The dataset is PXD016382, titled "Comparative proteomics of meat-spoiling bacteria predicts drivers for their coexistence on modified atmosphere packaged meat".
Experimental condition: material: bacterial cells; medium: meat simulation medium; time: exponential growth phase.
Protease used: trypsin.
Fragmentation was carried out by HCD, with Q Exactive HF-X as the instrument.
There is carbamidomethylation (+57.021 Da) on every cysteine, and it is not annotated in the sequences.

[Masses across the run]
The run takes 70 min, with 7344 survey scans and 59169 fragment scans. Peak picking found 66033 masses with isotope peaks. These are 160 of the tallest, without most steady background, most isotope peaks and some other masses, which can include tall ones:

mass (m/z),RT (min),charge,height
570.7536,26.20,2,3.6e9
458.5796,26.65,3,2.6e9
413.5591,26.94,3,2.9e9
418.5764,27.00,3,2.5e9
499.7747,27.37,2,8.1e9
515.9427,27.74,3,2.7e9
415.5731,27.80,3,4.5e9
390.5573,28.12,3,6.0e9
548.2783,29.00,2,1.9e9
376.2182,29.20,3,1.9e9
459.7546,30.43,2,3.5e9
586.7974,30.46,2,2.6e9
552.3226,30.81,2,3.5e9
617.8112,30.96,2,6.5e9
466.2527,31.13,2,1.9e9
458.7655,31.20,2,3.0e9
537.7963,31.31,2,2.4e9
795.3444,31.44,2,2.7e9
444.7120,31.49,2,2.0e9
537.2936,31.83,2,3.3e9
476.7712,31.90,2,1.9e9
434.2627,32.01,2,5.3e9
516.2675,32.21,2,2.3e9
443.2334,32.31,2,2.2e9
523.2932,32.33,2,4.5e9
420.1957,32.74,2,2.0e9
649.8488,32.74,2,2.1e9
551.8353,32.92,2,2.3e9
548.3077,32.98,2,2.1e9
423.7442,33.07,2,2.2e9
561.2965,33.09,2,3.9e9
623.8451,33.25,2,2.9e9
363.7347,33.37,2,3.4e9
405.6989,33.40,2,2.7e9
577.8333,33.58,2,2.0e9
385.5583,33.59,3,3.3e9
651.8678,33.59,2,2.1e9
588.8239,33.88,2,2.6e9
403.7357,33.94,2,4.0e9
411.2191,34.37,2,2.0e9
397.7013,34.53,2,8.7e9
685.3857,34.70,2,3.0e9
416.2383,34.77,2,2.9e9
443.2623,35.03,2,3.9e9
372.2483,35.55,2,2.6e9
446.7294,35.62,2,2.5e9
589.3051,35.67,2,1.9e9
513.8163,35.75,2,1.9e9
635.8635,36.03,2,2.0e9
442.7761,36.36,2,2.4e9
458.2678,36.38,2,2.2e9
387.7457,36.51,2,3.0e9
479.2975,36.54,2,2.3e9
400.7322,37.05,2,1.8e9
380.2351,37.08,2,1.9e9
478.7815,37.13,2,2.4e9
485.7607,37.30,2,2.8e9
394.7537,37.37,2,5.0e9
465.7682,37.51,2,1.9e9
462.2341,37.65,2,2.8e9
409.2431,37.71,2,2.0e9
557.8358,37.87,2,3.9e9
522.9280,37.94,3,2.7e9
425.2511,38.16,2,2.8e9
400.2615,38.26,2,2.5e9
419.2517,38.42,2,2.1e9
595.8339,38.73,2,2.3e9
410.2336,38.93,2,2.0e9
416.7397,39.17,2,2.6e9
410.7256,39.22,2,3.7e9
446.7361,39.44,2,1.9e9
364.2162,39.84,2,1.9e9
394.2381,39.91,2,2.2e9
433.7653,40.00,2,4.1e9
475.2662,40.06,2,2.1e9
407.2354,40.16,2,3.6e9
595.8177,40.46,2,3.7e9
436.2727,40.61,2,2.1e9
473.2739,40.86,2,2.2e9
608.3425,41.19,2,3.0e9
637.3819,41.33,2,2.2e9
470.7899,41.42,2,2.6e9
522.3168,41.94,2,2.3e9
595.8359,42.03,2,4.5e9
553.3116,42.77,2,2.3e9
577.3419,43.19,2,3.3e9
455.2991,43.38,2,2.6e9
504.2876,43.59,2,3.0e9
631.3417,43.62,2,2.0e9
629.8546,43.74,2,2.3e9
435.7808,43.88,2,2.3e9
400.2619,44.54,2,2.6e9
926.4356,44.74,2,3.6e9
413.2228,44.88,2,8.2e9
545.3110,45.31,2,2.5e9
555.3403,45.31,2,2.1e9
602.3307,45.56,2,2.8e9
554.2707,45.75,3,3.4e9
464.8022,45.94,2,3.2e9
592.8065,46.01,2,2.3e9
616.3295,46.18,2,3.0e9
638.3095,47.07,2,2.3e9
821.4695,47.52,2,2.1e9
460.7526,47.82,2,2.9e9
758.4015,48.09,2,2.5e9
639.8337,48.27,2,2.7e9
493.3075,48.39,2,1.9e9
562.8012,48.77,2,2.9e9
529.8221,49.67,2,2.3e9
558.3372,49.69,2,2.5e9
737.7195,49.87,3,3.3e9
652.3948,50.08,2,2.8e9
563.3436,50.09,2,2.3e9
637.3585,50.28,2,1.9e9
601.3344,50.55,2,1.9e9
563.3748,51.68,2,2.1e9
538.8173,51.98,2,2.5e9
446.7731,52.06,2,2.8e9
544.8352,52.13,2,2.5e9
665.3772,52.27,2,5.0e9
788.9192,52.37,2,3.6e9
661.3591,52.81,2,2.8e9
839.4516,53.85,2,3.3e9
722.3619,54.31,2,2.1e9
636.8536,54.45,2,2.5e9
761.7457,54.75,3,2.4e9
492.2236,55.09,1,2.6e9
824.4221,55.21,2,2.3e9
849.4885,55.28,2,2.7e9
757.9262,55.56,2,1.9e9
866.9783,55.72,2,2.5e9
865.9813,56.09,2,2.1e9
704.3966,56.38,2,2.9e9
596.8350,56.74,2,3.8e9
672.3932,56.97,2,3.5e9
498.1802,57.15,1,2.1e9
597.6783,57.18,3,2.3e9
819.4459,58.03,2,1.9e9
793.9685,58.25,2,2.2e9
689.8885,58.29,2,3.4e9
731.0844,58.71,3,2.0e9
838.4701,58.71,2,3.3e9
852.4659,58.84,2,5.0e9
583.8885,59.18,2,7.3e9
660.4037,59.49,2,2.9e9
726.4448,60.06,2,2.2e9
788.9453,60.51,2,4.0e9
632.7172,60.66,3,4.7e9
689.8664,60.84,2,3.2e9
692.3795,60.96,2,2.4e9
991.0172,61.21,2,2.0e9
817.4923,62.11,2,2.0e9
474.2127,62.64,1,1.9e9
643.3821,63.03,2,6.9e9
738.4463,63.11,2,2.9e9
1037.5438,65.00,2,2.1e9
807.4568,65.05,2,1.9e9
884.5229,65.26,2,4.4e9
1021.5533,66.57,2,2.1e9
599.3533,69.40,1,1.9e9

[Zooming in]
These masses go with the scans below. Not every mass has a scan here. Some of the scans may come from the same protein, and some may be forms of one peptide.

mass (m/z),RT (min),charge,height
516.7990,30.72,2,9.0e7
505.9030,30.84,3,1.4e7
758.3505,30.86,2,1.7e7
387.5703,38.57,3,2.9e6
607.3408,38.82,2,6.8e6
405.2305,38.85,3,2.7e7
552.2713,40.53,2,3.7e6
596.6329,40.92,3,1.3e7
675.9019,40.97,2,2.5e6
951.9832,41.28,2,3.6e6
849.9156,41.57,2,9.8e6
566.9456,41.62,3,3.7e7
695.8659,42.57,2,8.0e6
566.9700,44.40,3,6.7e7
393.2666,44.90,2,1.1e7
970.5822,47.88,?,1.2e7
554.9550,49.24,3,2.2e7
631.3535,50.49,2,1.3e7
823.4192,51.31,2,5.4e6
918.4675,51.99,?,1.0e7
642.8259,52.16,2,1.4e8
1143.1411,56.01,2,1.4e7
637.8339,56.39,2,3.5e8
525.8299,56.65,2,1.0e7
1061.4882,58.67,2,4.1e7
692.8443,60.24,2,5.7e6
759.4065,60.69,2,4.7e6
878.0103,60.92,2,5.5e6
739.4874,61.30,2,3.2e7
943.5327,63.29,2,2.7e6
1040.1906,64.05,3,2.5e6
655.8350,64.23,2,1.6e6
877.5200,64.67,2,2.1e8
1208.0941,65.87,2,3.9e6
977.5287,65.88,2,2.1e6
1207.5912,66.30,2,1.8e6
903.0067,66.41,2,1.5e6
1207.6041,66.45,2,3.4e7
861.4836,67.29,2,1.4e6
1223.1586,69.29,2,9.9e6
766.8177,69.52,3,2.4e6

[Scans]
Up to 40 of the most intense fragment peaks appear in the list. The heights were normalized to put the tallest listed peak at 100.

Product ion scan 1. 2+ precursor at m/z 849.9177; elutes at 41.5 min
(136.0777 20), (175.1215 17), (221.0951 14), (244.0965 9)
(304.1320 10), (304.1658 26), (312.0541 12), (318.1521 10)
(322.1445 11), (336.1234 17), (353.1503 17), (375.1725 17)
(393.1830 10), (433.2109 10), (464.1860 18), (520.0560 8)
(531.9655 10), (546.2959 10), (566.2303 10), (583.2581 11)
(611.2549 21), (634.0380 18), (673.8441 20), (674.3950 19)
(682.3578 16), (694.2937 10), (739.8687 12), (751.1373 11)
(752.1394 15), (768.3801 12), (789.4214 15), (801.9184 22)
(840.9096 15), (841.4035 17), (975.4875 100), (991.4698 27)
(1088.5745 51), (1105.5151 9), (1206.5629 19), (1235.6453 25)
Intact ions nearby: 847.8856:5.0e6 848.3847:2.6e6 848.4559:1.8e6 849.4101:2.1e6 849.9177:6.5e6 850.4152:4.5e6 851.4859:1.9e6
Interpretation: YGDQFIGEDKLEER
Estimated confidence: 0.99
Interpreted peaks: 975.4875 [y8] | 1088.5745 [y9] | 304.1658 [y2] | 1235.6453 [y10] | 611.2549 [b5] | 673.8441 [y11-NH3(2+)] | 136.0777 [immonium Y] | 674.3950 [y5] | 464.1860 [b4] | 841.4035 [precursor-NH3(2+)] | 336.1234 [b3] | 175.1215 [y1] | 682.3578 [y11(2+)] | 840.9096 [precursor-H2O(2+)] | 789.4214 [y6] | 221.0951 [b2] | 739.8687 [y12(2+)] | 768.3801 [y13(2+)] | 583.2581 [a5] | 433.2109 [y3] | 546.2959 [y4] | 244.0965 [internal DQ]

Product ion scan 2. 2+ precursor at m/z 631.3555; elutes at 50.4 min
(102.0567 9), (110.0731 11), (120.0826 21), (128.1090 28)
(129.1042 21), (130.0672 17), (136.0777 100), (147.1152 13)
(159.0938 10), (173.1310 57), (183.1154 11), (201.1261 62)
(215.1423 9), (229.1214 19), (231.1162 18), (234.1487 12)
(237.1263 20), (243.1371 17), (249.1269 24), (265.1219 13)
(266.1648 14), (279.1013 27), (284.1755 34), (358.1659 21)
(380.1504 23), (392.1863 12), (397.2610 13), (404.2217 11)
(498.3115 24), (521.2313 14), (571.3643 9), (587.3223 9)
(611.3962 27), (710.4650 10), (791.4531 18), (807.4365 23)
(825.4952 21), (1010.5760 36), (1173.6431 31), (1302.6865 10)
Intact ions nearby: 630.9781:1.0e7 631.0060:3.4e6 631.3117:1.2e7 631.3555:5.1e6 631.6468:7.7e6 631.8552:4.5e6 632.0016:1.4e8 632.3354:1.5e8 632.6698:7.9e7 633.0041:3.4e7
Interpretation: EVELGYSIVPR
Estimated confidence: 0.90
Interpreted peaks: 136.0777 [immonium Y] | 201.1261 [a2] | 358.1659 [b3] | 229.1214 [b2] | 791.4531 [y7] | 571.3643 [y5] | 102.0567 [a1]

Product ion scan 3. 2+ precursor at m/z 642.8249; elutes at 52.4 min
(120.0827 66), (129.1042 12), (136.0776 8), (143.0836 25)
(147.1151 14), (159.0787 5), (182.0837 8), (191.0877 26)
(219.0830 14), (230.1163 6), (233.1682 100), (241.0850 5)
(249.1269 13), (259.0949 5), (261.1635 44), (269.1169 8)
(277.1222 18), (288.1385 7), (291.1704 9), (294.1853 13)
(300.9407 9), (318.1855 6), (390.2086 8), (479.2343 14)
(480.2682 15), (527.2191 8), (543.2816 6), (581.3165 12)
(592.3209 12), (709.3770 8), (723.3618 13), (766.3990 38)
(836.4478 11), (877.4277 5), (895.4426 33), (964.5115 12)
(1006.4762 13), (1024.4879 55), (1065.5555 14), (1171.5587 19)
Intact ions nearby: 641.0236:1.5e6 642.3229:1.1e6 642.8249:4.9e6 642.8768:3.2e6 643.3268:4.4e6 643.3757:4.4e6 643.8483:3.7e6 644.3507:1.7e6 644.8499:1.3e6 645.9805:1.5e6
Interpretation: IFEEGGATWFK
Estimated confidence: 0.99
Interpreted peaks: 233.1682 [a2] | 120.0827 [immonium F] | 1024.4879 [y9] | 261.1635 [b2] | 766.3990 [y7] | 895.4426 [y8] | 1171.5587 [y10] | 277.1222 [internal FE] | 480.2682 [y3] | 147.1151 [y1] | 294.1853 [y2] | 249.1269 [internal FE-CO] | 1006.4762 [y9-H2O] | 129.1042 [y1-H2O] | 581.3165 [y4] | 709.3770 [y6] | 390.2086 [b3] | 288.1385 [internal TW] | 230.1163 [internal GAT] | 877.4277 [y8-H2O] | 241.0850 [internal EE-H2O] | 259.0949 [internal EE]
Likely also present: SMTGALMLGMSGK/2 at m/z 642.32, with 219.0830 [b2] | 291.1704 [y3] | 479.2343 [y5] | 592.3209 [y6] | 723.3618 [y7] | 836.4478 [y8] | 964.5115 [y10] | 1065.5555 [y11]

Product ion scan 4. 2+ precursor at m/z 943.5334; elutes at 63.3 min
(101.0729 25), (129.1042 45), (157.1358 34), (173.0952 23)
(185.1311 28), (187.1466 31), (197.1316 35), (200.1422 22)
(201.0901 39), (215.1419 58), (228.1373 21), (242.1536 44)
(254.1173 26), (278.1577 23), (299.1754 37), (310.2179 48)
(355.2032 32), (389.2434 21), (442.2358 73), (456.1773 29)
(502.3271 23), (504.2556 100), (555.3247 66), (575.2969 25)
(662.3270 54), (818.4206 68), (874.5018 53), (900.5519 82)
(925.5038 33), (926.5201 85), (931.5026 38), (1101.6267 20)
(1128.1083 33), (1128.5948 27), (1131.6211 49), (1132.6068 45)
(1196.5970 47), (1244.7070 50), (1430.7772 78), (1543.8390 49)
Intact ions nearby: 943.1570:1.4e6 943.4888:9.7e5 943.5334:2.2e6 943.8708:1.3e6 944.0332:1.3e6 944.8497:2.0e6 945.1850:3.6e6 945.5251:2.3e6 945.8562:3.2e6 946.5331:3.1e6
Interpretation: ITLQN[Deamidated]ALSLIGVSAPEKM
Estimated confidence: 0.98
Interpreted peaks: 504.2556 [y4] | 1430.7772 [y14] | 818.4206 [y8] | 215.1419 [b2] | 662.3270 [y6] | 1244.7070 [y12] | 1131.6211 [y11] | 310.2179 [b3-H2O] | 931.5026 [y9] | 197.1316 [b2-H2O] | 355.2032 [internal PEK] | 187.1466 [a2] | 575.2969 [y5] | 101.0729 [immonium Q] | 278.1577 [y2]

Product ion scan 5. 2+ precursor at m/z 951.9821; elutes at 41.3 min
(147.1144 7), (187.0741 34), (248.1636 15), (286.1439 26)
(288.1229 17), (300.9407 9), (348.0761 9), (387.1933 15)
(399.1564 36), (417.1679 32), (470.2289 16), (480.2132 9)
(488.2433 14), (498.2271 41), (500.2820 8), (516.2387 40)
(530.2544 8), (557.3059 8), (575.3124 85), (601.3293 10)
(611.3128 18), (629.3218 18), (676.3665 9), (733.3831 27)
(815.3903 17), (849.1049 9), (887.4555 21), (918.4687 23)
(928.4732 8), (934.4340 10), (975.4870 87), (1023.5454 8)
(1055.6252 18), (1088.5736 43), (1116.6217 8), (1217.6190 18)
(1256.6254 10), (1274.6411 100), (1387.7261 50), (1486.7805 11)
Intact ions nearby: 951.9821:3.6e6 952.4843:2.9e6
Interpretation: ETGEVIGEIGGQGTPTETK
Estimated confidence: 0.99
Interpreted peaks: 1274.6411 [y13] | 975.4870 [y10] | 575.3124 [y5] | 1387.7261 [y14] | 1088.5736 [y11] | 498.2271 [b5-H2O] | 516.2387 [b5] | 399.1564 [b4-H2O] | 187.0741 [internal GE] | 417.1679 [b4] | 733.3831 [y7] | 286.1439 [internal GEV] | 918.4687 [y9] | 887.4555 [y18(2+)] | 611.3128 [b6-H2O] | 1217.6190 [y12] | 629.3218 [b6] | 815.3903 [b8] | 288.1229 [b3] | 387.1933 [internal TGEV] | 248.1636 [y2] | 488.2433 [y10(2+)] | 601.3293 [a6] | 1256.6254 [y13-H2O] | 676.3665 [y6] | 557.3059 [y5-H2O] | 928.4732 [b9] | 147.1144 [y1]

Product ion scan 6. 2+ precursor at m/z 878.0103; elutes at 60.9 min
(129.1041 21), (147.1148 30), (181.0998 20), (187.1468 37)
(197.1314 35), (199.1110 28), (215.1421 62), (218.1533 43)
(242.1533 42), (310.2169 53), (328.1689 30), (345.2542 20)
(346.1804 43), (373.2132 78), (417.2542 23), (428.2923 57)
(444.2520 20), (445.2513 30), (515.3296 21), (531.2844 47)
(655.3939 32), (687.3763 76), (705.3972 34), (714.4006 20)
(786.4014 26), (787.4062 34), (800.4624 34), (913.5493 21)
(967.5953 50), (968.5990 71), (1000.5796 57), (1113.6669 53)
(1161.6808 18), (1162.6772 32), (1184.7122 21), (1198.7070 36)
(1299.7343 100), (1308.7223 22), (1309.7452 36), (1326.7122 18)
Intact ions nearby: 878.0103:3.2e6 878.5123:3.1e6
Against scan 4, this peptide measures about 131.05 Da lighter. The peaks in common include scan 4's b2. Shifted by that mass: that scan's y2 to 147.1148 (y1 here), y4 to 373.2132 (y3 here), y5 to 444.2520 (y4 here), y6 to 531.2844 (y5 here), y8 to 687.3763 (y7 here).
Interpretation: ITLQN[Deamidated]ALSLIGVSAPEK
Estimated confidence: 0.99
Interpreted peaks: 1299.7343 [y13] | 373.2132 [y3] | 687.3763 [y7] | 215.1421 [b2] | 1000.5796 [y10] | 310.2169 [b3-H2O] | 1113.6669 [y11] | 531.2844 [y5] | 242.1533 [internal LQ] | 187.1468 [a2] | 197.1314 [b2-H2O] | 705.3972 [y14-H2O(2+)] | 800.4624 [y8] | 147.1148 [y1] | 129.1041 [y1-H2O] | 1184.7122 [y12] | 913.5493 [y9] | 714.4006 [y14(2+)] | 444.2520 [y4]

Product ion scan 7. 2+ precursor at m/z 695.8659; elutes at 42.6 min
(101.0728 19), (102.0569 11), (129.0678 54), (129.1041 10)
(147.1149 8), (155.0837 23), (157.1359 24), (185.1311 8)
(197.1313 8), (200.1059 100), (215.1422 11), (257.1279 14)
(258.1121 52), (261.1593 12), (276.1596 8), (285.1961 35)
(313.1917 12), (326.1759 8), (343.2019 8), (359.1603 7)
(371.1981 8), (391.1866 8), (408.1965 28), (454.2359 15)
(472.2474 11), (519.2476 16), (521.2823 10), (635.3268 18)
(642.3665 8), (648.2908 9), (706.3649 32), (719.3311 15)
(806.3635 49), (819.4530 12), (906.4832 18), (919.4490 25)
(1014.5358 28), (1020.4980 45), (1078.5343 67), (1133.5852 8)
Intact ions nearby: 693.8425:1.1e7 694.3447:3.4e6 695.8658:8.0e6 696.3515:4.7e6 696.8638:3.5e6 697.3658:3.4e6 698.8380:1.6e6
Interpretation: GAAIGDSLANIM[Oxidation]NK
Estimated confidence: 0.99
Interpreted peaks: 200.1059 [b3] | 1078.5343 [y10] | 129.0678 [b2] | 285.1961 [a4] | 706.3649 [y6] | 408.1965 [y3] | 1014.5358 [y10-CH4SO] | 157.1359 [internal AI-CO] | 101.0728 [a2] | 635.3268 [y5] | 906.4832 [y8] | 313.1917 [b4] | 819.4530 [y7] | 261.1593 [y2] | 521.2823 [y4] | 129.1041 [y1-H2O] | 147.1149 [y1] | 642.3665 [y6-CH4SO] | 185.1311 [internal AI]
Likely also present: GAEITISAEGADEK/2 at m/z 695.85, with 258.1121 [b3] | 276.1596 [y2] | 371.1981 [b4] | 391.1866 [y3] | 472.2474 [b5] | 519.2476 [y5] | 648.2908 [y6] | 719.3311 [y7] | 806.3635 [y8] | 919.4490 [y9] | 1020.4980 [y10] | 1133.5852 [y11]

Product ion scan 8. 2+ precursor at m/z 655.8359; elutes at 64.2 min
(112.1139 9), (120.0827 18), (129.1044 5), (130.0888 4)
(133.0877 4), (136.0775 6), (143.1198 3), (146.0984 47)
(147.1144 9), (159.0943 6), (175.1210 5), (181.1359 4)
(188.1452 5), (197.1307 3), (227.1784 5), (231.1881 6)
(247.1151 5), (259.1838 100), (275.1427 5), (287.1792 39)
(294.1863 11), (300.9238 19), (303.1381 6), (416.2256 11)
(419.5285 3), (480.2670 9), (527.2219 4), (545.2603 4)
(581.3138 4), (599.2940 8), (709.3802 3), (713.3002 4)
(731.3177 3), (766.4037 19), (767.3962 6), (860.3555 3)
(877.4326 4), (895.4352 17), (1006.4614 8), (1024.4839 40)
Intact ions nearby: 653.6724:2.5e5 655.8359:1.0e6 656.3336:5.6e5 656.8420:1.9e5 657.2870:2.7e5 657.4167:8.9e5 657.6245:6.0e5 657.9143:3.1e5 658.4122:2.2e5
Compared with scan 3, the neutral mass is about 26.02 Da heavier. Recurring here: that scan's y1, y2, y3, y4, y6, y7, y8 and y9. Shifted by that mass: scan 3's b2 to 287.1792, b3 to 416.2256.
Interpretation: [Delta:H(2)C(2)]-IFEEGGATWFK
Estimated confidence: 0.60
Interpreted peaks: 259.1838 [a2] | 1024.4839 [y9] | 287.1792 [b2] | 766.4037 [y7] | 120.0827 [immonium F] | 895.4352 [y8] | 416.2256 [b3] | 294.1863 [y2] | 147.1144 [y1] | 112.1139 [a1] | 480.2670 [y3] | 1006.4614 [y9-H2O] | 159.0943 [immonium W] | 129.1044 [y1-H2O] | 581.3138 [y4] | 877.4326 [y8-H2O] | 130.0888 [y1-NH3] | 545.2603 [b4] | 709.3802 [y6]

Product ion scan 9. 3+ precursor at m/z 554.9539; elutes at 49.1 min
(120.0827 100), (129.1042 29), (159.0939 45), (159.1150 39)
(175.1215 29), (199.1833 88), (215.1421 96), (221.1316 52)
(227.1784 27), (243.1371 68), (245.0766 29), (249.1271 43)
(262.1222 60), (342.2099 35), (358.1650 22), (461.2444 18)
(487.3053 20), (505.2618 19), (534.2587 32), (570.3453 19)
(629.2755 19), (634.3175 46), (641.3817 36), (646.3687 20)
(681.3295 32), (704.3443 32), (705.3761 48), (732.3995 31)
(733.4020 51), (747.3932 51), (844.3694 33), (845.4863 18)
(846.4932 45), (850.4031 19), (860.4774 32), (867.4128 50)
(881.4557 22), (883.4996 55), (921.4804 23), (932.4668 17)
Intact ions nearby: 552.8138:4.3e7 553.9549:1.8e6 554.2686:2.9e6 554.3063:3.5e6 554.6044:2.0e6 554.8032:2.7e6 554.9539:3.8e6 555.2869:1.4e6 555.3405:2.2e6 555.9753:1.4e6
Interpretation: THGDFATNIAM[Oxidation]QLAR picked at isotope +1
Estimated confidence: 0.70
Interpreted peaks: 120.0827 [immonium F] | 705.3761 [y6] | 641.3817 [y6-CH4SO] | 844.3694 [b8] | 175.1215 [y1] | 487.3053 [y4] | 570.3453 [y5-CH4SO] | 629.2755 [b6]

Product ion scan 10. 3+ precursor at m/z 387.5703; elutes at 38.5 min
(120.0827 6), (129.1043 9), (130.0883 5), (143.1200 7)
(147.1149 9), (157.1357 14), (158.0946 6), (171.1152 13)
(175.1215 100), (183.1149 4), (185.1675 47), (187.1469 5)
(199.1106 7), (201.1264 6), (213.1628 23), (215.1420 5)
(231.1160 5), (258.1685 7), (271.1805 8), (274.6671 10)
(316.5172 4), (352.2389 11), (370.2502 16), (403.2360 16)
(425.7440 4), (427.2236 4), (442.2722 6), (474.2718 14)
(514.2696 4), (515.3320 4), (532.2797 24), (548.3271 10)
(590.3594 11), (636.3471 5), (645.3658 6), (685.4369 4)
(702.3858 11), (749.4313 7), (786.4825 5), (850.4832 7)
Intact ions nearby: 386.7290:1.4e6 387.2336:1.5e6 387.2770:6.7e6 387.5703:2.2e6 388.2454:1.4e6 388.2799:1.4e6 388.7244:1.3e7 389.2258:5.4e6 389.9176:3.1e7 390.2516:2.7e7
Interpretation: VLPTLDVM[Oxidation]KK picked at isotope +1
Estimated confidence: 0.99
Interpreted peaks: 185.1675 [a2] | 213.1628 [b2] | 474.2718 [y8(2+)] | 129.1043 [y1-H2O] | 147.1149 [y1] | 850.4832 [y7] | 749.4313 [y6] | 442.2722 [y8-CH4SO(2+)] | 636.3471 [y5] | 130.0883 [y1-NH3] | 786.4825 [y7-CH4SO] | 685.4369 [y6-CH4SO] | 316.5172 [y8(3+)] | 425.7440 [y7(2+)] | 427.2236 [internal PTLD]

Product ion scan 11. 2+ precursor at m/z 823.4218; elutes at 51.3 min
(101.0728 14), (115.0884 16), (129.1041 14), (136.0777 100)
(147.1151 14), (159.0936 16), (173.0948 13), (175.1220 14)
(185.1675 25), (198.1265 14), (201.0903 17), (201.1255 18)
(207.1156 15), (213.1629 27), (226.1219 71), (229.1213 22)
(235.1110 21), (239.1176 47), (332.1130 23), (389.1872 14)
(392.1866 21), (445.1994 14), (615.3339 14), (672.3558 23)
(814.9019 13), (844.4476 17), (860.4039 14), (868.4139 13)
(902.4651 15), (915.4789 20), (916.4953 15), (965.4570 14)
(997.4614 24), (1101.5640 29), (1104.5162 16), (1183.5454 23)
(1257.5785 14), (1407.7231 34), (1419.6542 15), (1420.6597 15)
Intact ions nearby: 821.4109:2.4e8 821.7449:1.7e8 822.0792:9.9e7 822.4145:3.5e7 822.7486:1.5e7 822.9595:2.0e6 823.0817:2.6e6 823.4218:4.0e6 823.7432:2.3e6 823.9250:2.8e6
Interpretation: THGDFATNIAMQLAR
Estimated confidence: 0.60
Interpreted peaks: 239.1176 [b2] | 1407.7231 [y13] | 672.3558 [y6-NH3] | 916.4953 [y8] | 175.1220 [y1] | 814.9019 [precursor-NH3(2+)]

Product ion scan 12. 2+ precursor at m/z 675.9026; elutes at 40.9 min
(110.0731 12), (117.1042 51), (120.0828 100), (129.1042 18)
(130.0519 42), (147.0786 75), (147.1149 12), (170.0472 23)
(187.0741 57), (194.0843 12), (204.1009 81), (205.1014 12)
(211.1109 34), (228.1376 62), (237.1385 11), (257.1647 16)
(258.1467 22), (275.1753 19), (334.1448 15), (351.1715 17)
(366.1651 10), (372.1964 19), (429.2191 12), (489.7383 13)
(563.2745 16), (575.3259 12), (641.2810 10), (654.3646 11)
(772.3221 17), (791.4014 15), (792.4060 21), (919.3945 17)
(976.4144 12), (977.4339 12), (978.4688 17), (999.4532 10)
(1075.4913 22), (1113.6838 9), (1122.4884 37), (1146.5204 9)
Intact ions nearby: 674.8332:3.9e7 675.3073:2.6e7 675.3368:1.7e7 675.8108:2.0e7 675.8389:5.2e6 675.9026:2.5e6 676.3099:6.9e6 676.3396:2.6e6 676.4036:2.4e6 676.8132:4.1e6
Interpretation: KQIDVIPPGDIR
Estimated confidence: 0.60
Interpreted peaks: 257.1647 [b2] | 654.3646 [y6]

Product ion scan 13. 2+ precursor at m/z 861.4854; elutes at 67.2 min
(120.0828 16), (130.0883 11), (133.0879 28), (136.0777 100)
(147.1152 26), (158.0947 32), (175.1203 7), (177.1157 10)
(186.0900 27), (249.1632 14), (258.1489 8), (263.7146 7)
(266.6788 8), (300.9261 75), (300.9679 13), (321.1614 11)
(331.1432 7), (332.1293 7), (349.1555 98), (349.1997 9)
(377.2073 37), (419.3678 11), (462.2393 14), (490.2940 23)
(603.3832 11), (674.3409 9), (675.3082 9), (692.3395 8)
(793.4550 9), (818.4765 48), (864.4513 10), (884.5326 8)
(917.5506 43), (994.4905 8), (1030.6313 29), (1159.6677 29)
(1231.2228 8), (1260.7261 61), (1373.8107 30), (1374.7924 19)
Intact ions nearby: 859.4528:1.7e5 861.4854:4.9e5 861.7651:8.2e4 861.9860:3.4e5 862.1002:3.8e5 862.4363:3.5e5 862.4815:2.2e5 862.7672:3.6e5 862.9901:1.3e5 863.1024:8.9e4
Interpretation: NAYLTELVSQIITEK
Estimated confidence: 0.99
Interpreted peaks: 136.0777 [immonium Y] | 349.1555 [b3] | 1260.7261 [y11] | 818.4765 [y7] | 917.5506 [y8] | 377.2073 [y3] | 158.0947 [a2] | 1373.8107 [y12] | 1030.6313 [y9] | 1159.6677 [y10] | 186.0900 [b2] | 147.1152 [y1] | 490.2940 [y4] | 462.2393 [b4] | 603.3832 [y5] | 321.1614 [a3] | 130.0883 [y1-NH3] | 675.3082 [b6-NH3] | 692.3395 [b6] | 258.1489 [y2-H2O] | 331.1432 [b3-H2O] | 332.1293 [b3-NH3]

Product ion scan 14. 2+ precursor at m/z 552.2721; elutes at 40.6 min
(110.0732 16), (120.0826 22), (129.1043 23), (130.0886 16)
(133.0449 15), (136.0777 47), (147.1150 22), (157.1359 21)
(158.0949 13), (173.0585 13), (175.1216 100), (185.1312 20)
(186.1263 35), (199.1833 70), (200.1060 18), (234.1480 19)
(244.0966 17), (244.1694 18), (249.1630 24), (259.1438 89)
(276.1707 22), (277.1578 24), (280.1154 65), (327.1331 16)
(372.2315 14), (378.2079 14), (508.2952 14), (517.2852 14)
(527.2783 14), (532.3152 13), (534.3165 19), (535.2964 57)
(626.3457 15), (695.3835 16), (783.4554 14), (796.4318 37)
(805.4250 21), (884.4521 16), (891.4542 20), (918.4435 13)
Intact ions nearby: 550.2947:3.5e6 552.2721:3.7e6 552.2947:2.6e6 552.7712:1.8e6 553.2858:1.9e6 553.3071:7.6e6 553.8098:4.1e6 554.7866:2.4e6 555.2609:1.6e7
Interpretation: CFTYNLASK
Estimated confidence: 0.99
Interpreted peaks: 280.1154 [a2] | 136.0777 [immonium Y] | 796.4318 [y7] | 129.1043 [y1-H2O] | 120.0826 [immonium F] | 147.1150 [y1] | 234.1480 [y2] | 130.0886 [y1-NH3] | 695.3835 [y6] | 133.0449 [a1] | 532.3152 [y5]

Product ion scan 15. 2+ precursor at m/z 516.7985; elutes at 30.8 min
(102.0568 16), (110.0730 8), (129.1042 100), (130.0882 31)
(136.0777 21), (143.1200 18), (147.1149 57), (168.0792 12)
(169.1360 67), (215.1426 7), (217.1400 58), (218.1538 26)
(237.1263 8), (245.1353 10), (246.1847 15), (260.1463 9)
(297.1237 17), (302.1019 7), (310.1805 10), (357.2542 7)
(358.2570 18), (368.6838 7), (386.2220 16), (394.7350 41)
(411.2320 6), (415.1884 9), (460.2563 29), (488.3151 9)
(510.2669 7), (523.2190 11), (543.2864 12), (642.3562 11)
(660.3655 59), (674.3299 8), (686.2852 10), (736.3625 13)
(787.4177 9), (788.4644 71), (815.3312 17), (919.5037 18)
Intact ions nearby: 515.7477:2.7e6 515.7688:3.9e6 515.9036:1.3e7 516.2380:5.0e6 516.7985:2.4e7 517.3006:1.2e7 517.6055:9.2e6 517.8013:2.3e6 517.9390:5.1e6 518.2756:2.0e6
Interpretation: LMKGDEIVK
Estimated confidence: 0.99
Interpreted peaks: 129.1042 [y1-H2O] | 788.4644 [y7] | 660.3655 [y6] | 217.1400 [a2] | 147.1149 [y1] | 394.7350 [y7(2+)] | 130.0882 [y1-NH3] | 460.2563 [y8(2+)] | 919.5037 [y8] | 102.0568 [immonium E] | 386.2220 [y7-NH3(2+)] | 246.1847 [y2] | 642.3562 [y6-H2O] | 245.1353 [b2] | 260.1463 [internal MK] | 488.3151 [y4] | 787.4177 [b7] | 415.1884 [internal GDEI] | 674.3299 [b6] | 302.1019 [internal GDE]

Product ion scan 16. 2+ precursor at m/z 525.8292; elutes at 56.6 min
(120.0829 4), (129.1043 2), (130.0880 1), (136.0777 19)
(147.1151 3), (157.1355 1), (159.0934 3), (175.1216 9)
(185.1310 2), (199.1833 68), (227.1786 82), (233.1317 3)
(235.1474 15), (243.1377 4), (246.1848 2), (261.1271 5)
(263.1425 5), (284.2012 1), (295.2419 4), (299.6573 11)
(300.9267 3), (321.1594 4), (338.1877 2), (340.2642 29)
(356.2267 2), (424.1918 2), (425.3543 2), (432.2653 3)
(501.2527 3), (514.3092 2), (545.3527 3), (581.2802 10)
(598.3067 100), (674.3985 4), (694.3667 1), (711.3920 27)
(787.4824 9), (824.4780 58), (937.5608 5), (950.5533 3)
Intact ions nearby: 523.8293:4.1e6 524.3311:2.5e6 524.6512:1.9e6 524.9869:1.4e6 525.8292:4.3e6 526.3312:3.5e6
Interpretation: LLLIPYYR
Estimated confidence: 0.99
Interpreted peaks: 598.3067 [y4] | 227.1786 [b2] | 199.1833 [a2] | 824.4780 [y6] | 340.2642 [b3] | 711.3920 [y5] | 136.0777 [immonium Y] | 299.6573 [y4(2+)] | 581.2802 [y4-NH3] | 175.1216 [y1] | 937.5608 [y7] | 261.1271 [internal PY] | 321.1594 [y2-NH3] | 233.1317 [internal PY-CO] | 501.2527 [y3] | 338.1877 [y2] | 424.1918 [internal PYY] | 694.3667 [y5-NH3]
Likely also present: VYLELWVK/2 at m/z 525.31, with 147.1151 [y1] | 246.1848 [y2] | 263.1425 [b2] | 432.2653 [y3] | 545.3527 [y4] | 674.3985 [y5] | 787.4824 [y6] | 950.5533 [y7]

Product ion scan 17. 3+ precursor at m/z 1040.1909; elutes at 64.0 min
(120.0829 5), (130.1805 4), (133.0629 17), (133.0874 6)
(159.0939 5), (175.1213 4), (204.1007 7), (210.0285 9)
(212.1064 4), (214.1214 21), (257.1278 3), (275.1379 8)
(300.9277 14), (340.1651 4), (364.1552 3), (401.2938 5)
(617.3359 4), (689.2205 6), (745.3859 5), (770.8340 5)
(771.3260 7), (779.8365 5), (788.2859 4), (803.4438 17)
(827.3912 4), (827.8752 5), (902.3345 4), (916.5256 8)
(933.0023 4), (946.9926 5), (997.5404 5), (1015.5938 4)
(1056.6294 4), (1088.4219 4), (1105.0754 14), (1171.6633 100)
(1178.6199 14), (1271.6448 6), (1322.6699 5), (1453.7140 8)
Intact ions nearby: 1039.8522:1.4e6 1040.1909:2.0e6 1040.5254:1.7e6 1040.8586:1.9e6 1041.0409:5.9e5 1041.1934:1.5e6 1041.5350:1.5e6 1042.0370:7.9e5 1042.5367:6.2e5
Interpretation: VNFDTWFSEQTLYDDNKVLPTLDVMK
Estimated confidence: 0.90
Interpreted peaks: 214.1214 [b2] | 803.4438 [y7] | 1105.0754 [y19(2+)] | 1178.6199 [y20(2+)] | 916.5256 [y8] | 1271.6448 [y21(2+)] | 159.0939 [immonium W] | 120.0829 [immonium F] | 1015.5938 [y9] | 933.0023 [y16(2+)] | 364.1552 [internal FDT]

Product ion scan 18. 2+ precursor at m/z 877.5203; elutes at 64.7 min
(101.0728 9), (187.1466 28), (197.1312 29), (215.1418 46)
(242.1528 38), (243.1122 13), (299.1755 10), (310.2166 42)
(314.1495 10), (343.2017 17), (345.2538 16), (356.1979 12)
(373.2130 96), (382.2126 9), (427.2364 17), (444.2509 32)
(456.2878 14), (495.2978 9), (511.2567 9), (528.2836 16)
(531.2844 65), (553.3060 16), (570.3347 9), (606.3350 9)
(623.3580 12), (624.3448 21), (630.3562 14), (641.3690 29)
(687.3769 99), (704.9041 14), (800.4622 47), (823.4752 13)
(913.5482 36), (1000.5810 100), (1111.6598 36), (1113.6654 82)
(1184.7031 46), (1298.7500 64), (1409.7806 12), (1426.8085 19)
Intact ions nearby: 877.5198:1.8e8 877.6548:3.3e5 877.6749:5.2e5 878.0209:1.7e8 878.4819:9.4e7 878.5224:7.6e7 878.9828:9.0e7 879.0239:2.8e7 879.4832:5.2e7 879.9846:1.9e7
Compared with scan 6, this peptide measures about 0.98 Da lighter. Recurring here: scan 6's y4, y5, y7, y8, y9, y10, y11 and y12. Shifted by that mass: scan 6's y13 to 1298.7500.
Interpretation: ITLQNALSLIGVSAPEK
Estimated confidence: 0.99
Interpreted peaks: 1000.5810 [y10] | 687.3769 [y7] | 373.2130 [y3] | 1113.6654 [y11] | 531.2844 [y5] | 1298.7500 [y13] | 800.4622 [y8] | 1184.7031 [y12] | 215.1418 [b2] | 310.2166 [b3-H2O] | 242.1528 [internal LQ] | 913.5482 [y9] | 444.2509 [y4] | 197.1312 [b2-H2O] | 641.3690 [b6] | 187.1466 [a2] | 624.3448 [b6-NH3] | 1426.8085 [y14] | 427.2364 [internal LQNA] | 343.2017 [internal TLQ] | 553.3060 [b5-NH3] | 456.2878 [b4] | 704.9041 [y14-H2O(2+)] | 630.3562 [y6] | 823.4752 [b8-H2O] | 243.1122 [internal QN] | 1409.7806 [y14-NH3] | 356.1979 [internal LQN] | 623.3580 [b6-H2O] | 299.1755 [internal NAL] | 314.1495 [internal QNA] | 570.3347 [b5] | 101.0728 [immonium Q]

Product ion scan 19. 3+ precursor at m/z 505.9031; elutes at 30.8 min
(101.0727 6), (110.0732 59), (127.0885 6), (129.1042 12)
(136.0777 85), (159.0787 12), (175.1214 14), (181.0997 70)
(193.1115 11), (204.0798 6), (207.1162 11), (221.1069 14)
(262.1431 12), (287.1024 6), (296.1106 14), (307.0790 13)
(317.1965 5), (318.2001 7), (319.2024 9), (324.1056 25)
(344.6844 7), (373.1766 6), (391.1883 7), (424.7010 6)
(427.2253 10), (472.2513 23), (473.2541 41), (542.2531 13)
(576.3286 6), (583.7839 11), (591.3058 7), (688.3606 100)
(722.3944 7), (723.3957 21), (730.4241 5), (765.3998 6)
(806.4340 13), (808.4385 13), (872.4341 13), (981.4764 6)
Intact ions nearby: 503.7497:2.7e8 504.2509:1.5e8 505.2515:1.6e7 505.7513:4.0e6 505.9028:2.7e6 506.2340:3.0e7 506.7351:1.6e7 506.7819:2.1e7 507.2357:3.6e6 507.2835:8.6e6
Interpretation: DAYGQSEFGEKER
Estimated confidence: 0.90
Interpreted peaks: 136.0777 [immonium Y] | 175.1214 [y1] | 159.0787 [a2] | 583.7839 [y10(2+)] | 765.3998 [y6] | 981.4764 [y8]

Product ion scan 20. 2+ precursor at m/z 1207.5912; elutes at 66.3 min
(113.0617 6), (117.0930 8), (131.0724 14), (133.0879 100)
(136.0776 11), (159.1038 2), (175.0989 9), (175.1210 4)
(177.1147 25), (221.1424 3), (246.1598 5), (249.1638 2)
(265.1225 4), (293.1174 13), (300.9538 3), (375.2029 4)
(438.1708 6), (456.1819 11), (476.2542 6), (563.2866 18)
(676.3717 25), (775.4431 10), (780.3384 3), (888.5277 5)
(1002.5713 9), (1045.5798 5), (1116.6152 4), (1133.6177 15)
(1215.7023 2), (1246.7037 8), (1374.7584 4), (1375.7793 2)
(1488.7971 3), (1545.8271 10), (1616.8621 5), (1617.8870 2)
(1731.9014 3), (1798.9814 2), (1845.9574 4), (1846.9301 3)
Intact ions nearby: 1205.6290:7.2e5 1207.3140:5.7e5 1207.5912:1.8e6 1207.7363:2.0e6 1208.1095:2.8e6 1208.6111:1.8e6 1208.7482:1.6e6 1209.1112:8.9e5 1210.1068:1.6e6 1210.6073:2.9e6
Interpretation: EYYINDAGNQIMNLVLSTEAR
Estimated confidence: 0.90
Interpreted peaks: 676.3717 [y6] | 563.2866 [y5] | 1133.6177 [y10] | 293.1174 [b2] | 136.0776 [immonium Y] | 456.1819 [b3] | 775.4431 [y7] | 1545.8271 [y14] | 1002.5713 [y9] | 1246.7037 [y11] | 476.2542 [y4] | 438.1708 [b3-H2O] | 246.1598 [y2] | 888.5277 [y8] | 1616.8621 [y15] | 1374.7584 [y12] | 175.1210 [y1] | 1845.9574 [y17] | 265.1225 [a2] | 375.2029 [y3] | 1488.7971 [y13] | 1731.9014 [y16] | 780.3384 [b6-H2O]

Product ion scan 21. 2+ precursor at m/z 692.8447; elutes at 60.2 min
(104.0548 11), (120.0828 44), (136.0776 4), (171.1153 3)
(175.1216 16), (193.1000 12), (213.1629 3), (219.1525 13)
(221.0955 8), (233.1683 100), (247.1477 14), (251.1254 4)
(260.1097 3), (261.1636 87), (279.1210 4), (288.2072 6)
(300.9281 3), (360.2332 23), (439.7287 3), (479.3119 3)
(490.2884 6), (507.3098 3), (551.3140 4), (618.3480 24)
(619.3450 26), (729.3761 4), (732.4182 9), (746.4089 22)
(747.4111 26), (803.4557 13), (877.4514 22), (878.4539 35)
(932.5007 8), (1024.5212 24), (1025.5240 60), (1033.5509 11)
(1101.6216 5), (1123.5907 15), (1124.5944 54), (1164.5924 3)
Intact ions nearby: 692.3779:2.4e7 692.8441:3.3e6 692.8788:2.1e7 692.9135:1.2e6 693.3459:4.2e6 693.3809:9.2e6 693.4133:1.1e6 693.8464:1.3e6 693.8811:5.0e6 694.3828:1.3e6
Interpretation: GYMTEAIEAMIR
Estimated confidence: 0.90
Interpreted peaks: 175.1216 [y1] | 803.4557 [y7] | 193.1000 [a2] | 104.0548 [immonium M] | 1033.5509 [y9] | 732.4182 [y6] | 221.0955 [b2] | 932.5007 [y8] | 288.2072 [y2] | 490.2884 [y4] | 136.0776 [immonium Y] | 1164.5924 [y10]
Likely also present: FIVFMQGCLLR/2 at m/z 692.38, with 261.1636 [b2] | 360.2332 [b3] | 618.3480 [y5] | 746.4089 [y6] | 877.4514 [y7] | 1024.5212 [y8] | 1123.5907 [y9]

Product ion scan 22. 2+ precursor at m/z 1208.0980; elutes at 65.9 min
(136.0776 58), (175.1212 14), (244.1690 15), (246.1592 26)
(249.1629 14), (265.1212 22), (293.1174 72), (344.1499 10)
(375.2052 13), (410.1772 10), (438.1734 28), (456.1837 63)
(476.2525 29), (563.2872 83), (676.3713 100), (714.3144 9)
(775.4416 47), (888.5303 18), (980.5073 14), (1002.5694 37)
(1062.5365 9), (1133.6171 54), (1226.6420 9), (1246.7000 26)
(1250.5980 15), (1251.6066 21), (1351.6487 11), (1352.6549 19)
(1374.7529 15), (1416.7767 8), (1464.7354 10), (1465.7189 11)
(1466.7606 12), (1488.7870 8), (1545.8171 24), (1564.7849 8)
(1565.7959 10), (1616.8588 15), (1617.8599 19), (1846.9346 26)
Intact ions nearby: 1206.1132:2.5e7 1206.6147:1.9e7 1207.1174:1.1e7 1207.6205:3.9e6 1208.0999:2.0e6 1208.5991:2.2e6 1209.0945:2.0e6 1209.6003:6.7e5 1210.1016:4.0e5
Against scan 20, this peptide measures about 1.01 Da heavier. The peaks in common include scan 20's y8, y9, y10, y11, y12, y13, y14 and y15. Moved by the same mass: that scan's y17 to 1846.9346.
Interpretation: EYYIN[Deamidated]DAGNQIMNLVLSTEAR
Estimated confidence: 0.95
Interpreted peaks: 676.3713 [y6] | 563.2872 [y5] | 293.1174 [b2] | 456.1837 [b3] | 136.0776 [immonium Y] | 1133.6171 [y10] | 775.4416 [y7] | 1002.5694 [y9] | 476.2525 [y4] | 438.1734 [b3-H2O] | 1246.7000 [y11] | 1846.9346 [y17] | 246.1592 [y2] | 1545.8171 [y14] | 265.1212 [a2] | 1617.8599 [y15+i] | 888.5303 [y8] | 1374.7529 [y12] | 1616.8588 [y15] | 175.1212 [y1] | 980.5073 [y18(2+)] | 375.2052 [y3] | 344.1499 [internal IN[Deamidated]D] | 1488.7870 [y13]

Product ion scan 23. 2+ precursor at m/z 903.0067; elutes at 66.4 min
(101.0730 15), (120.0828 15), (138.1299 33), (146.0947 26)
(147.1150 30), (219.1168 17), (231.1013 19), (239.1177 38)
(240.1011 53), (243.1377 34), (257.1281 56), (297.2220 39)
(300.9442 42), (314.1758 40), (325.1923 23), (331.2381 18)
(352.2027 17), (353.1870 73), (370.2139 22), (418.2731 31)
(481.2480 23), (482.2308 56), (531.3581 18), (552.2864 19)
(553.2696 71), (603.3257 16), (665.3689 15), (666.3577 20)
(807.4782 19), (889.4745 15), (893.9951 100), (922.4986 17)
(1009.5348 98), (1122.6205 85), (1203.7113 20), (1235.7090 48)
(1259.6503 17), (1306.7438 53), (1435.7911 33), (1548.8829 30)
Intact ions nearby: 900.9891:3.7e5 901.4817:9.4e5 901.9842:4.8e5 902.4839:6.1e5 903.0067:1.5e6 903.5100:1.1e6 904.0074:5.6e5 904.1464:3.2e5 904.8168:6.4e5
Interpretation: QQLEALLSDFELSAIK
Estimated confidence: 0.90
Interpreted peaks: 893.9951 [precursor-H2O(2+)] | 1009.5348 [y9] | 1122.6205 [y10] | 353.1870 [b3-NH3] | 553.2696 [b5-NH3] | 482.2308 [b4-NH3] | 257.1281 [b2] | 240.1011 [b2-NH3] | 1306.7438 [y12] | 1235.7090 [y11] | 314.1758 [internal LEA] | 239.1177 [b2-H2O] | 243.1377 [internal LE] | 1435.7911 [y13] | 418.2731 [y4] | 1548.8829 [y14] | 147.1150 [y1] | 481.2480 [b4-H2O] | 370.2139 [b3] | 666.3577 [b6-NH3] | 807.4782 [y7] | 552.2864 [b5-H2O] | 331.2381 [y3] | 531.3581 [y5] | 922.4986 [y8] | 352.2027 [b3-H2O] | 665.3689 [b6-H2O] | 120.0828 [immonium F] | 101.0730 [a1]

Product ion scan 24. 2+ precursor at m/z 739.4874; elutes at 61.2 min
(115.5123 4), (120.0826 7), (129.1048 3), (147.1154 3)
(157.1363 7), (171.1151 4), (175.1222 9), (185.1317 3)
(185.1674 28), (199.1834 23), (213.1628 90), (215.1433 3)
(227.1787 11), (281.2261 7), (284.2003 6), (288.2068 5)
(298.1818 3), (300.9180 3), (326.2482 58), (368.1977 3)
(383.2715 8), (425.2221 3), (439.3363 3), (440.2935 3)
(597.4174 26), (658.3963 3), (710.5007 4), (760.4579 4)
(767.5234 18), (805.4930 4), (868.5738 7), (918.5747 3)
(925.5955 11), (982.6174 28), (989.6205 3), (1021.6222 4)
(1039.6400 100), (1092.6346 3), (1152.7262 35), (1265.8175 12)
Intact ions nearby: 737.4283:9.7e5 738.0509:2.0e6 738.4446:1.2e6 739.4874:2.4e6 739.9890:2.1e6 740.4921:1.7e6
Interpretation: IVIIGGGTGLPVILR
Estimated confidence: 0.99
Interpreted peaks: 1039.6400 [y11] | 213.1628 [b2] | 326.2482 [b3] | 1152.7262 [y12] | 982.6174 [y10] | 185.1674 [a2] | 597.4174 [y5] | 199.1834 [internal II-CO] | 767.5234 [y7] | 1265.8175 [y13] | 925.5955 [y9] | 227.1787 [internal II] | 175.1222 [y1] | 383.2715 [internal VIIG] | 868.5738 [y8] | 284.2003 [internal IIG] | 288.2068 [y2] | 1021.6222 [y11-H2O] | 171.1151 [internal IG] | 710.5007 [y6] | 439.3363 [b4]

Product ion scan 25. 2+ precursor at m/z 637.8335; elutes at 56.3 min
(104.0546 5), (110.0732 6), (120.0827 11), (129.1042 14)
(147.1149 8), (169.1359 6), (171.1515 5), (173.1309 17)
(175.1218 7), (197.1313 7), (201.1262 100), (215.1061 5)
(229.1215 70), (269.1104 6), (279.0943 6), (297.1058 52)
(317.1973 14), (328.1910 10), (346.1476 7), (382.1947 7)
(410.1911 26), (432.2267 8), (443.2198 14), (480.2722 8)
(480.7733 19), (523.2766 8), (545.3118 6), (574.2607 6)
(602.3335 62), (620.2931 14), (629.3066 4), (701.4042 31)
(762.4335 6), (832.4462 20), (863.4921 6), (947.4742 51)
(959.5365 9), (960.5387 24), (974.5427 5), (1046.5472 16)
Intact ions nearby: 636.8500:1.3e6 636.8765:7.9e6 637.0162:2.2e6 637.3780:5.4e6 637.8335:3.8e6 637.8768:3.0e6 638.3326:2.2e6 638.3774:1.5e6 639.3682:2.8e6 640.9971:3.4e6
Interpretation: DLVDMVGLDAAR
Estimated confidence: 0.99
Interpreted peaks: 201.1262 [a2] | 229.1215 [b2] | 602.3335 [y6] | 947.4742 [y9] | 701.4042 [y7] | 832.4462 [y8] | 1046.5472 [y10] | 443.2198 [b4] | 317.1973 [y3] | 328.1910 [b3] | 432.2267 [y4] | 346.1476 [internal VDM] | 175.1218 [y1] | 545.3118 [y5] | 574.2607 [b5] | 104.0546 [immonium M] | 215.1061 [internal VD]

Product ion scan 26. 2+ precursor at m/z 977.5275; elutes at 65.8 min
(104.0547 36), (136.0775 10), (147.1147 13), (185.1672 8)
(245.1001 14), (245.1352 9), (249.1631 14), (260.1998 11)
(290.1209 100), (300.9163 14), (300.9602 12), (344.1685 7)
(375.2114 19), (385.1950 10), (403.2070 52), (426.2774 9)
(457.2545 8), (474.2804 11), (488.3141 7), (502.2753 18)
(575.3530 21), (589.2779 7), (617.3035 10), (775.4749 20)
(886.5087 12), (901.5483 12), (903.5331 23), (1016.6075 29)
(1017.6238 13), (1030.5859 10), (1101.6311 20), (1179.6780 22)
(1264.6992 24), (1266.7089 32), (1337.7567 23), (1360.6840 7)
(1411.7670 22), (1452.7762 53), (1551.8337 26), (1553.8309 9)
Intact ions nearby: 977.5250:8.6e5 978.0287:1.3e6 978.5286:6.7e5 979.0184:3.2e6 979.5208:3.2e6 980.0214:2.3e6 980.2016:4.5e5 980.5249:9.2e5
Interpretation: TGMLVDASYIQTVSDILK
Estimated confidence: 0.99
Interpreted peaks: 290.1209 [b3] | 1452.7762 [y13] | 403.2070 [b4] | 104.0547 [immonium M] | 1266.7089 [y11] | 1016.6075 [y9] | 1551.8337 [y14] | 903.5331 [y8] | 1337.7567 [y12] | 1179.6780 [y10] | 575.3530 [y5] | 375.2114 [a4] | 502.2753 [b5] | 147.1147 [y1] | 474.2804 [a5] | 260.1998 [y2] | 136.0775 [immonium Y] | 385.1950 [b4-H2O] | 617.3035 [b6] | 245.1352 [internal ML] | 488.3141 [y4]

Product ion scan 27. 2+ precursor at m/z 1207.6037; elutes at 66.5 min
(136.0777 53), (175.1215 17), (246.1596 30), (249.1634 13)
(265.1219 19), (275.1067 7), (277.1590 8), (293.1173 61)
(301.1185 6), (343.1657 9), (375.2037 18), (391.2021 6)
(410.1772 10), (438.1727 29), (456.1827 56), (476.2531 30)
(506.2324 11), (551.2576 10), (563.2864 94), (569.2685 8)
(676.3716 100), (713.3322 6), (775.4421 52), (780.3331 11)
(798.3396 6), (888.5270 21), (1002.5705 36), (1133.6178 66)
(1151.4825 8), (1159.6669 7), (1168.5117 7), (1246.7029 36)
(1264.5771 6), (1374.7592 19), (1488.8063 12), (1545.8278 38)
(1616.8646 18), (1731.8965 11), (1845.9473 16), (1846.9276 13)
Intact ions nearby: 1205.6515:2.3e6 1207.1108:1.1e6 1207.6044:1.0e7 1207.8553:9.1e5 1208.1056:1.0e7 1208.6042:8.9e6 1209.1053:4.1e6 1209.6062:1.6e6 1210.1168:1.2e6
Same precursor as scan 20 and at about the same time. Shared peaks include that scan's y10, y11, y12, y13, y14, y15, y16 and y17.
Interpretation: EYYINDAGNQIMNLVLSTEAR
Estimated confidence: 0.99
Interpreted peaks: 676.3716 [y6] | 563.2864 [y5] | 1133.6178 [y10] | 293.1173 [b2] | 456.1827 [b3] | 136.0777 [immonium Y] | 775.4421 [y7] | 1545.8278 [y14] | 1002.5705 [y9] | 1246.7029 [y11] | 246.1596 [y2] | 476.2531 [y4] | 438.1727 [b3-H2O] | 888.5270 [y8] | 265.1219 [a2] | 1374.7592 [y12] | 1616.8646 [y15] | 375.2037 [y3] | 175.1215 [y1] | 1845.9473 [y17] | 249.1634 [internal YI-CO] | 1488.8063 [y13] | 780.3331 [b6-H2O] | 1731.8965 [y16] | 506.2324 [internal YIND] | 551.2576 [b4-H2O] | 343.1657 [internal IND] | 569.2685 [b4] | 277.1590 [internal YI] | 1151.4825 [b10-NH3] | 1168.5117 [b10] | 275.1067 [b2-H2O] | 301.1185 [internal NDA] | 391.2021 [internal YIN] | 1264.5771 [b11-NH3] | 798.3396 [b6]

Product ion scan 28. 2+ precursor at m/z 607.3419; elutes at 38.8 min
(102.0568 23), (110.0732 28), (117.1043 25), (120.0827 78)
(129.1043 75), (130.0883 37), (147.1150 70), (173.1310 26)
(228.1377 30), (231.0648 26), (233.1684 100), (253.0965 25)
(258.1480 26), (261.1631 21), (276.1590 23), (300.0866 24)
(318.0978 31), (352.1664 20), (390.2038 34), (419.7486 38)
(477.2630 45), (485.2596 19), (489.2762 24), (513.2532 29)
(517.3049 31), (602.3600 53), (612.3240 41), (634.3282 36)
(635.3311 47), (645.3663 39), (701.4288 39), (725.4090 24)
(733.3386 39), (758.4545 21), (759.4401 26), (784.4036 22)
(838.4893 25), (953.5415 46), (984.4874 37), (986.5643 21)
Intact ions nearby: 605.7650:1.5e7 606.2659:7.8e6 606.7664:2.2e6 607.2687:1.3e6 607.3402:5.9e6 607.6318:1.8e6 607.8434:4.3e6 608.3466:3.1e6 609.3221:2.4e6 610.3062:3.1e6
Interpretation: FIDHVLVNEK
Estimated confidence: 0.99
Interpreted peaks: 233.1684 [a2] | 120.0827 [immonium F] | 129.1043 [y1-H2O] | 147.1150 [y1] | 602.3600 [y5] | 477.2630 [y8(2+)] | 612.3240 [b5] | 701.4288 [y6] | 419.7486 [y7(2+)] | 130.0883 [y1-NH3] | 390.2038 [y3] | 513.2532 [b4] | 110.0732 [immonium H] | 258.1480 [y2-H2O] | 838.4893 [y7] | 253.0965 [internal DH] | 489.2762 [y4] | 725.4090 [b6] | 276.1590 [y2] | 102.0568 [immonium E] | 261.1631 [b2] | 352.1664 [internal DHV] | 485.2596 [a4]

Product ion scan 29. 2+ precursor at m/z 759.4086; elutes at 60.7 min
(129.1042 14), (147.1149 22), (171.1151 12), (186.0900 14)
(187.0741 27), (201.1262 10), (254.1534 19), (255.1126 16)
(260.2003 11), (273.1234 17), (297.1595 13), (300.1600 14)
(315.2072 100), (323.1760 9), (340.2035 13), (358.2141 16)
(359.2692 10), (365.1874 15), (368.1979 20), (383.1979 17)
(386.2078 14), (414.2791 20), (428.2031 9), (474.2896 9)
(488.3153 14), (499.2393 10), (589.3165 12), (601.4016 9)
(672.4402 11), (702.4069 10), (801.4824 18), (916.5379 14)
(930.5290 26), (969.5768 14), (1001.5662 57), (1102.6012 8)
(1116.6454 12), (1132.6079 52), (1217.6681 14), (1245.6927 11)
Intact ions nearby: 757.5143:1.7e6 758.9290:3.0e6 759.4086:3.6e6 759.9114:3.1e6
Interpretation: GGASLMAEEALEVLK
Estimated confidence: 0.99
Interpreted peaks: 1001.5662 [y9] | 1132.6079 [y10] | 930.5290 [y8] | 147.1149 [y1] | 368.1979 [b5-H2O] | 801.4824 [y7] | 273.1234 [b4] | 358.2141 [a5] | 255.1126 [b4-H2O] | 386.2078 [b5] | 129.1042 [y1-H2O] | 186.0900 [b3] | 488.3153 [y4] | 672.4402 [y6] | 260.2003 [y2] | 1245.6927 [y11] | 499.2393 [b6-H2O] | 359.2692 [y3] | 201.1262 [internal SL] | 601.4016 [y5]
Likely also present: IGEDGETLIDWIR/2 at m/z 758.90, with 171.1151 [b2] | 300.1600 [b3] | 474.2896 [y3] | 589.3165 [y4] | 702.4069 [y5] | 916.5379 [y7] | 1102.6012 [y9]

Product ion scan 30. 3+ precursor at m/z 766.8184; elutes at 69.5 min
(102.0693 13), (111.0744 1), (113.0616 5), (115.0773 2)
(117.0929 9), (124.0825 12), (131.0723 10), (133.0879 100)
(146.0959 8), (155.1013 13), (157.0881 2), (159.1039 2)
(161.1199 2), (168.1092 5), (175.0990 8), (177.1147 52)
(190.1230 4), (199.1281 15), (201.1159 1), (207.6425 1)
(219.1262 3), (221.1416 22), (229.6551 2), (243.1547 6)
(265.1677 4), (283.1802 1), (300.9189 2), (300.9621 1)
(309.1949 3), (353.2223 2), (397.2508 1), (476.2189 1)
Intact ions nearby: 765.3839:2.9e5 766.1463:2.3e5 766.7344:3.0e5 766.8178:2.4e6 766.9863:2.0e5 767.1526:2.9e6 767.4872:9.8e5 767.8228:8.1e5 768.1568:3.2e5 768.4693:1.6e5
Interpretation: unassigned

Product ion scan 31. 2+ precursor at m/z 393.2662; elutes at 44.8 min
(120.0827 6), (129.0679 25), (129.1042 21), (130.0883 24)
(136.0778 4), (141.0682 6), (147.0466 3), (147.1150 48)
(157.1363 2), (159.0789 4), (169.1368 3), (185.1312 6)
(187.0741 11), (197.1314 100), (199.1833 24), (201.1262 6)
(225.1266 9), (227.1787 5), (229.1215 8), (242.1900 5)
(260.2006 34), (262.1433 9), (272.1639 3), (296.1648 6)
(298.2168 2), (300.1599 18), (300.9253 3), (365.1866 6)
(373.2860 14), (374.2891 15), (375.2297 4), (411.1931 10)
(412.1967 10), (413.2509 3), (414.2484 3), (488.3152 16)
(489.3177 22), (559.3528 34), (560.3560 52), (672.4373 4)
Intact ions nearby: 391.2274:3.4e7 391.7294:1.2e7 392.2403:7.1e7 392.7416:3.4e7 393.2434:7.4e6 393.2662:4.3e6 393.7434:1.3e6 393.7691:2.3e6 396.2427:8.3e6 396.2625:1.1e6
Interpretation: LIALIDK
Estimated confidence: 0.98
Interpreted peaks: 147.1150 [y1] | 559.3528 [y5] | 130.0883 [y1-NH3] | 199.1833 [a2] | 129.1042 [y1-H2O] | 488.3152 [y4] | 262.1433 [y2] | 227.1787 [b2] | 375.2297 [y3] | 672.4373 [y6] | 298.2168 [b3]

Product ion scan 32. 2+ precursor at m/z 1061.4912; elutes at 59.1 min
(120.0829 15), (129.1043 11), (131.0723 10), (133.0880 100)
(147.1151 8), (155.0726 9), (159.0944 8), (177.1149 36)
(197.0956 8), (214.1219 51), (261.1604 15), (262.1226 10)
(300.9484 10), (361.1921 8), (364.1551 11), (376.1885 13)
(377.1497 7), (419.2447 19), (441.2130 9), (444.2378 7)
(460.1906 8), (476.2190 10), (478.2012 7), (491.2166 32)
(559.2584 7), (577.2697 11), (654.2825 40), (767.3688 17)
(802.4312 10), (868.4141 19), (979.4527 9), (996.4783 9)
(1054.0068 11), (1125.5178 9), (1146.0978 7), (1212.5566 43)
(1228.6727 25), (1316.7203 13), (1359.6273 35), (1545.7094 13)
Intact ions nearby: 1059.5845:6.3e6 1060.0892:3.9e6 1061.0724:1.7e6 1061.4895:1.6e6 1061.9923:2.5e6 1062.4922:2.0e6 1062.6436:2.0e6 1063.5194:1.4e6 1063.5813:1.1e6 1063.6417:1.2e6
Interpretation: VNFDTWFSEQTLYDDNK
Estimated confidence: 0.99
Interpreted peaks: 214.1219 [b2] | 1212.5566 [y10] | 654.2825 [y5] | 1359.6273 [y11] | 491.2166 [y4] | 868.4141 [y7] | 767.3688 [y6] | 120.0829 [immonium F] | 261.1604 [y2] | 1545.7094 [y12] | 376.1885 [y3] | 129.1043 [y1-H2O] | 577.2697 [b5] | 364.1551 [internal FDT] | 262.1226 [internal NF] | 476.2190 [b4] | 996.4783 [y8] | 1125.5178 [y9] | 979.4527 [y8-NH3] | 147.1151 [y1] | 159.0944 [immonium W] | 361.1921 [b3] | 197.0956 [b2-NH3] | 377.1497 [internal NFD] | 559.2584 [b5-H2O] | 478.2012 [internal NFDT]

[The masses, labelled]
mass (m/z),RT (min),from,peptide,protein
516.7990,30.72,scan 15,LMKGDEIVK,argS
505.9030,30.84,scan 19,DAYGQSEFGEKER,argS
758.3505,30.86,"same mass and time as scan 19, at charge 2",DAYGQSEFGEKER,argS
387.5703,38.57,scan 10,VLPTLDVM[Oxidation]KK picked at isotope +1,argS
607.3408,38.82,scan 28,FIDHVLVNEK,mgfK
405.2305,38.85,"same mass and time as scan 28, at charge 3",FIDHVLVNEK,mgfK
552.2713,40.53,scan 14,CFTYNLASK,Putative acetyltransferase (A0A2X0QHI6)
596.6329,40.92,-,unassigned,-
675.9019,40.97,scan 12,KQIDVIPPGDIR (uncertain),"mgfK, if the peptide is right"
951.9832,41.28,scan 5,ETGEVIGEIGGQGTPTETK,Putative acetyltransferase (A0A2X0QHI6)
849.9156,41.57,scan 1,YGDQFIGEDKLEER,argS
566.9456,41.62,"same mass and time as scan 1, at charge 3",YGDQFIGEDKLEER,argS
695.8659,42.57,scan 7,GAAIGDSLANIM[Oxidation]NK,argS
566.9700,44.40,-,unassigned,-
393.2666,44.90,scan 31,LIALIDK,mgfK
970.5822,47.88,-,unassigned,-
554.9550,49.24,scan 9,THGDFATNIAM[Oxidation]QLAR picked at isotope +1 (uncertain),"argS, if the peptide is right"
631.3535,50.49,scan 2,EVELGYSIVPR,Putative acetyltransferase (A0A2X0QHI6)
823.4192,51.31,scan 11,THGDFATNIAMQLAR (uncertain),"argS, if the peptide is right"
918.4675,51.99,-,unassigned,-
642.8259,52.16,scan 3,IFEEGGATWFK,argS
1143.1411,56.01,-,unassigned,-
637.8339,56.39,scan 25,DLVDMVGLDAAR,argS
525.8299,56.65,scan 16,LLLIPYYR,Putative acetyltransferase (A0A2X0QHI6)
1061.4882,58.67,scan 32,VNFDTWFSEQTLYDDNK,argS
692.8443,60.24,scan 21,GYMTEAIEAMIR,Putative acetyltransferase (A0A2X0QHI6)
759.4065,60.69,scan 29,GGASLMAEEALEVLK,thiD
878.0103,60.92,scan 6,ITLQN[Deamidated]ALSLIGVSAPEK,argS
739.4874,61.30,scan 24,IVIIGGGTGLPVILR,mgfK
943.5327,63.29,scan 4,ITLQN[Deamidated]ALSLIGVSAPEKM,argS
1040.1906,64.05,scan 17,VNFDTWFSEQTLYDDNKVLPTLDVMK,argS
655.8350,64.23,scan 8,[Delta:H(2)C(2)]-IFEEGGATWFK (uncertain),"argS, if the peptide is right"
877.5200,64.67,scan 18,ITLQNALSLIGVSAPEK,argS
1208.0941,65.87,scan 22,EYYIN[Deamidated]DAGNQIMNLVLSTEAR,argS
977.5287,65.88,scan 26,TGMLVDASYIQTVSDILK,thiD
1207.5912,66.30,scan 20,EYYINDAGNQIMNLVLSTEAR,argS
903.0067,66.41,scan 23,QQLEALLSDFELSAIK,thiD
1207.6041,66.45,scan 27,EYYINDAGNQIMNLVLSTEAR,argS
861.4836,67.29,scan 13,NAYLTELVSQIITEK,argS
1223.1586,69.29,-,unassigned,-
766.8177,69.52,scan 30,unassigned,-

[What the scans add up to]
- Scans 1, 3, 4, 6, 7, 10, 13, 15, 17, 18, 19, 20, 22, 25, 27 and 32: 13 peptides of Arginine--tRNA ligase (argS, A0A1D2LC11). These scans cover residues 97-124, 145-158, 166-186, 218-231, 256-282, 286-296, 375-383, 396-407 and 541-558 of its 558 residues. Scans 8, 9 and 11 may belong here too.
- Scans 2, 5, 14, 16 and 21: 5 peptides of Putative acetyltransferase (BTBSAS_180025, A0A2X0QHI6). These scans cover residues 15-22, 80-109, 114-125 and 139-147 of its 176 residues.
- Scans 23, 26 and 29: 3 peptides of Hydroxymethylpyrimidine/phosphomethylpyrimidine kinase (thiD, A0A2X0RQJ5). These scans cover residues 62-95 and 112-126 of its 270 residues.
- Scans 24, 28 and 31: 3 peptides of Gluconeogenesis factor (mgfK, A0A291KGG2). These scans cover residues 10-24, 249-258 and 311-317 of its 321 residues. Scan 12 may belong here too.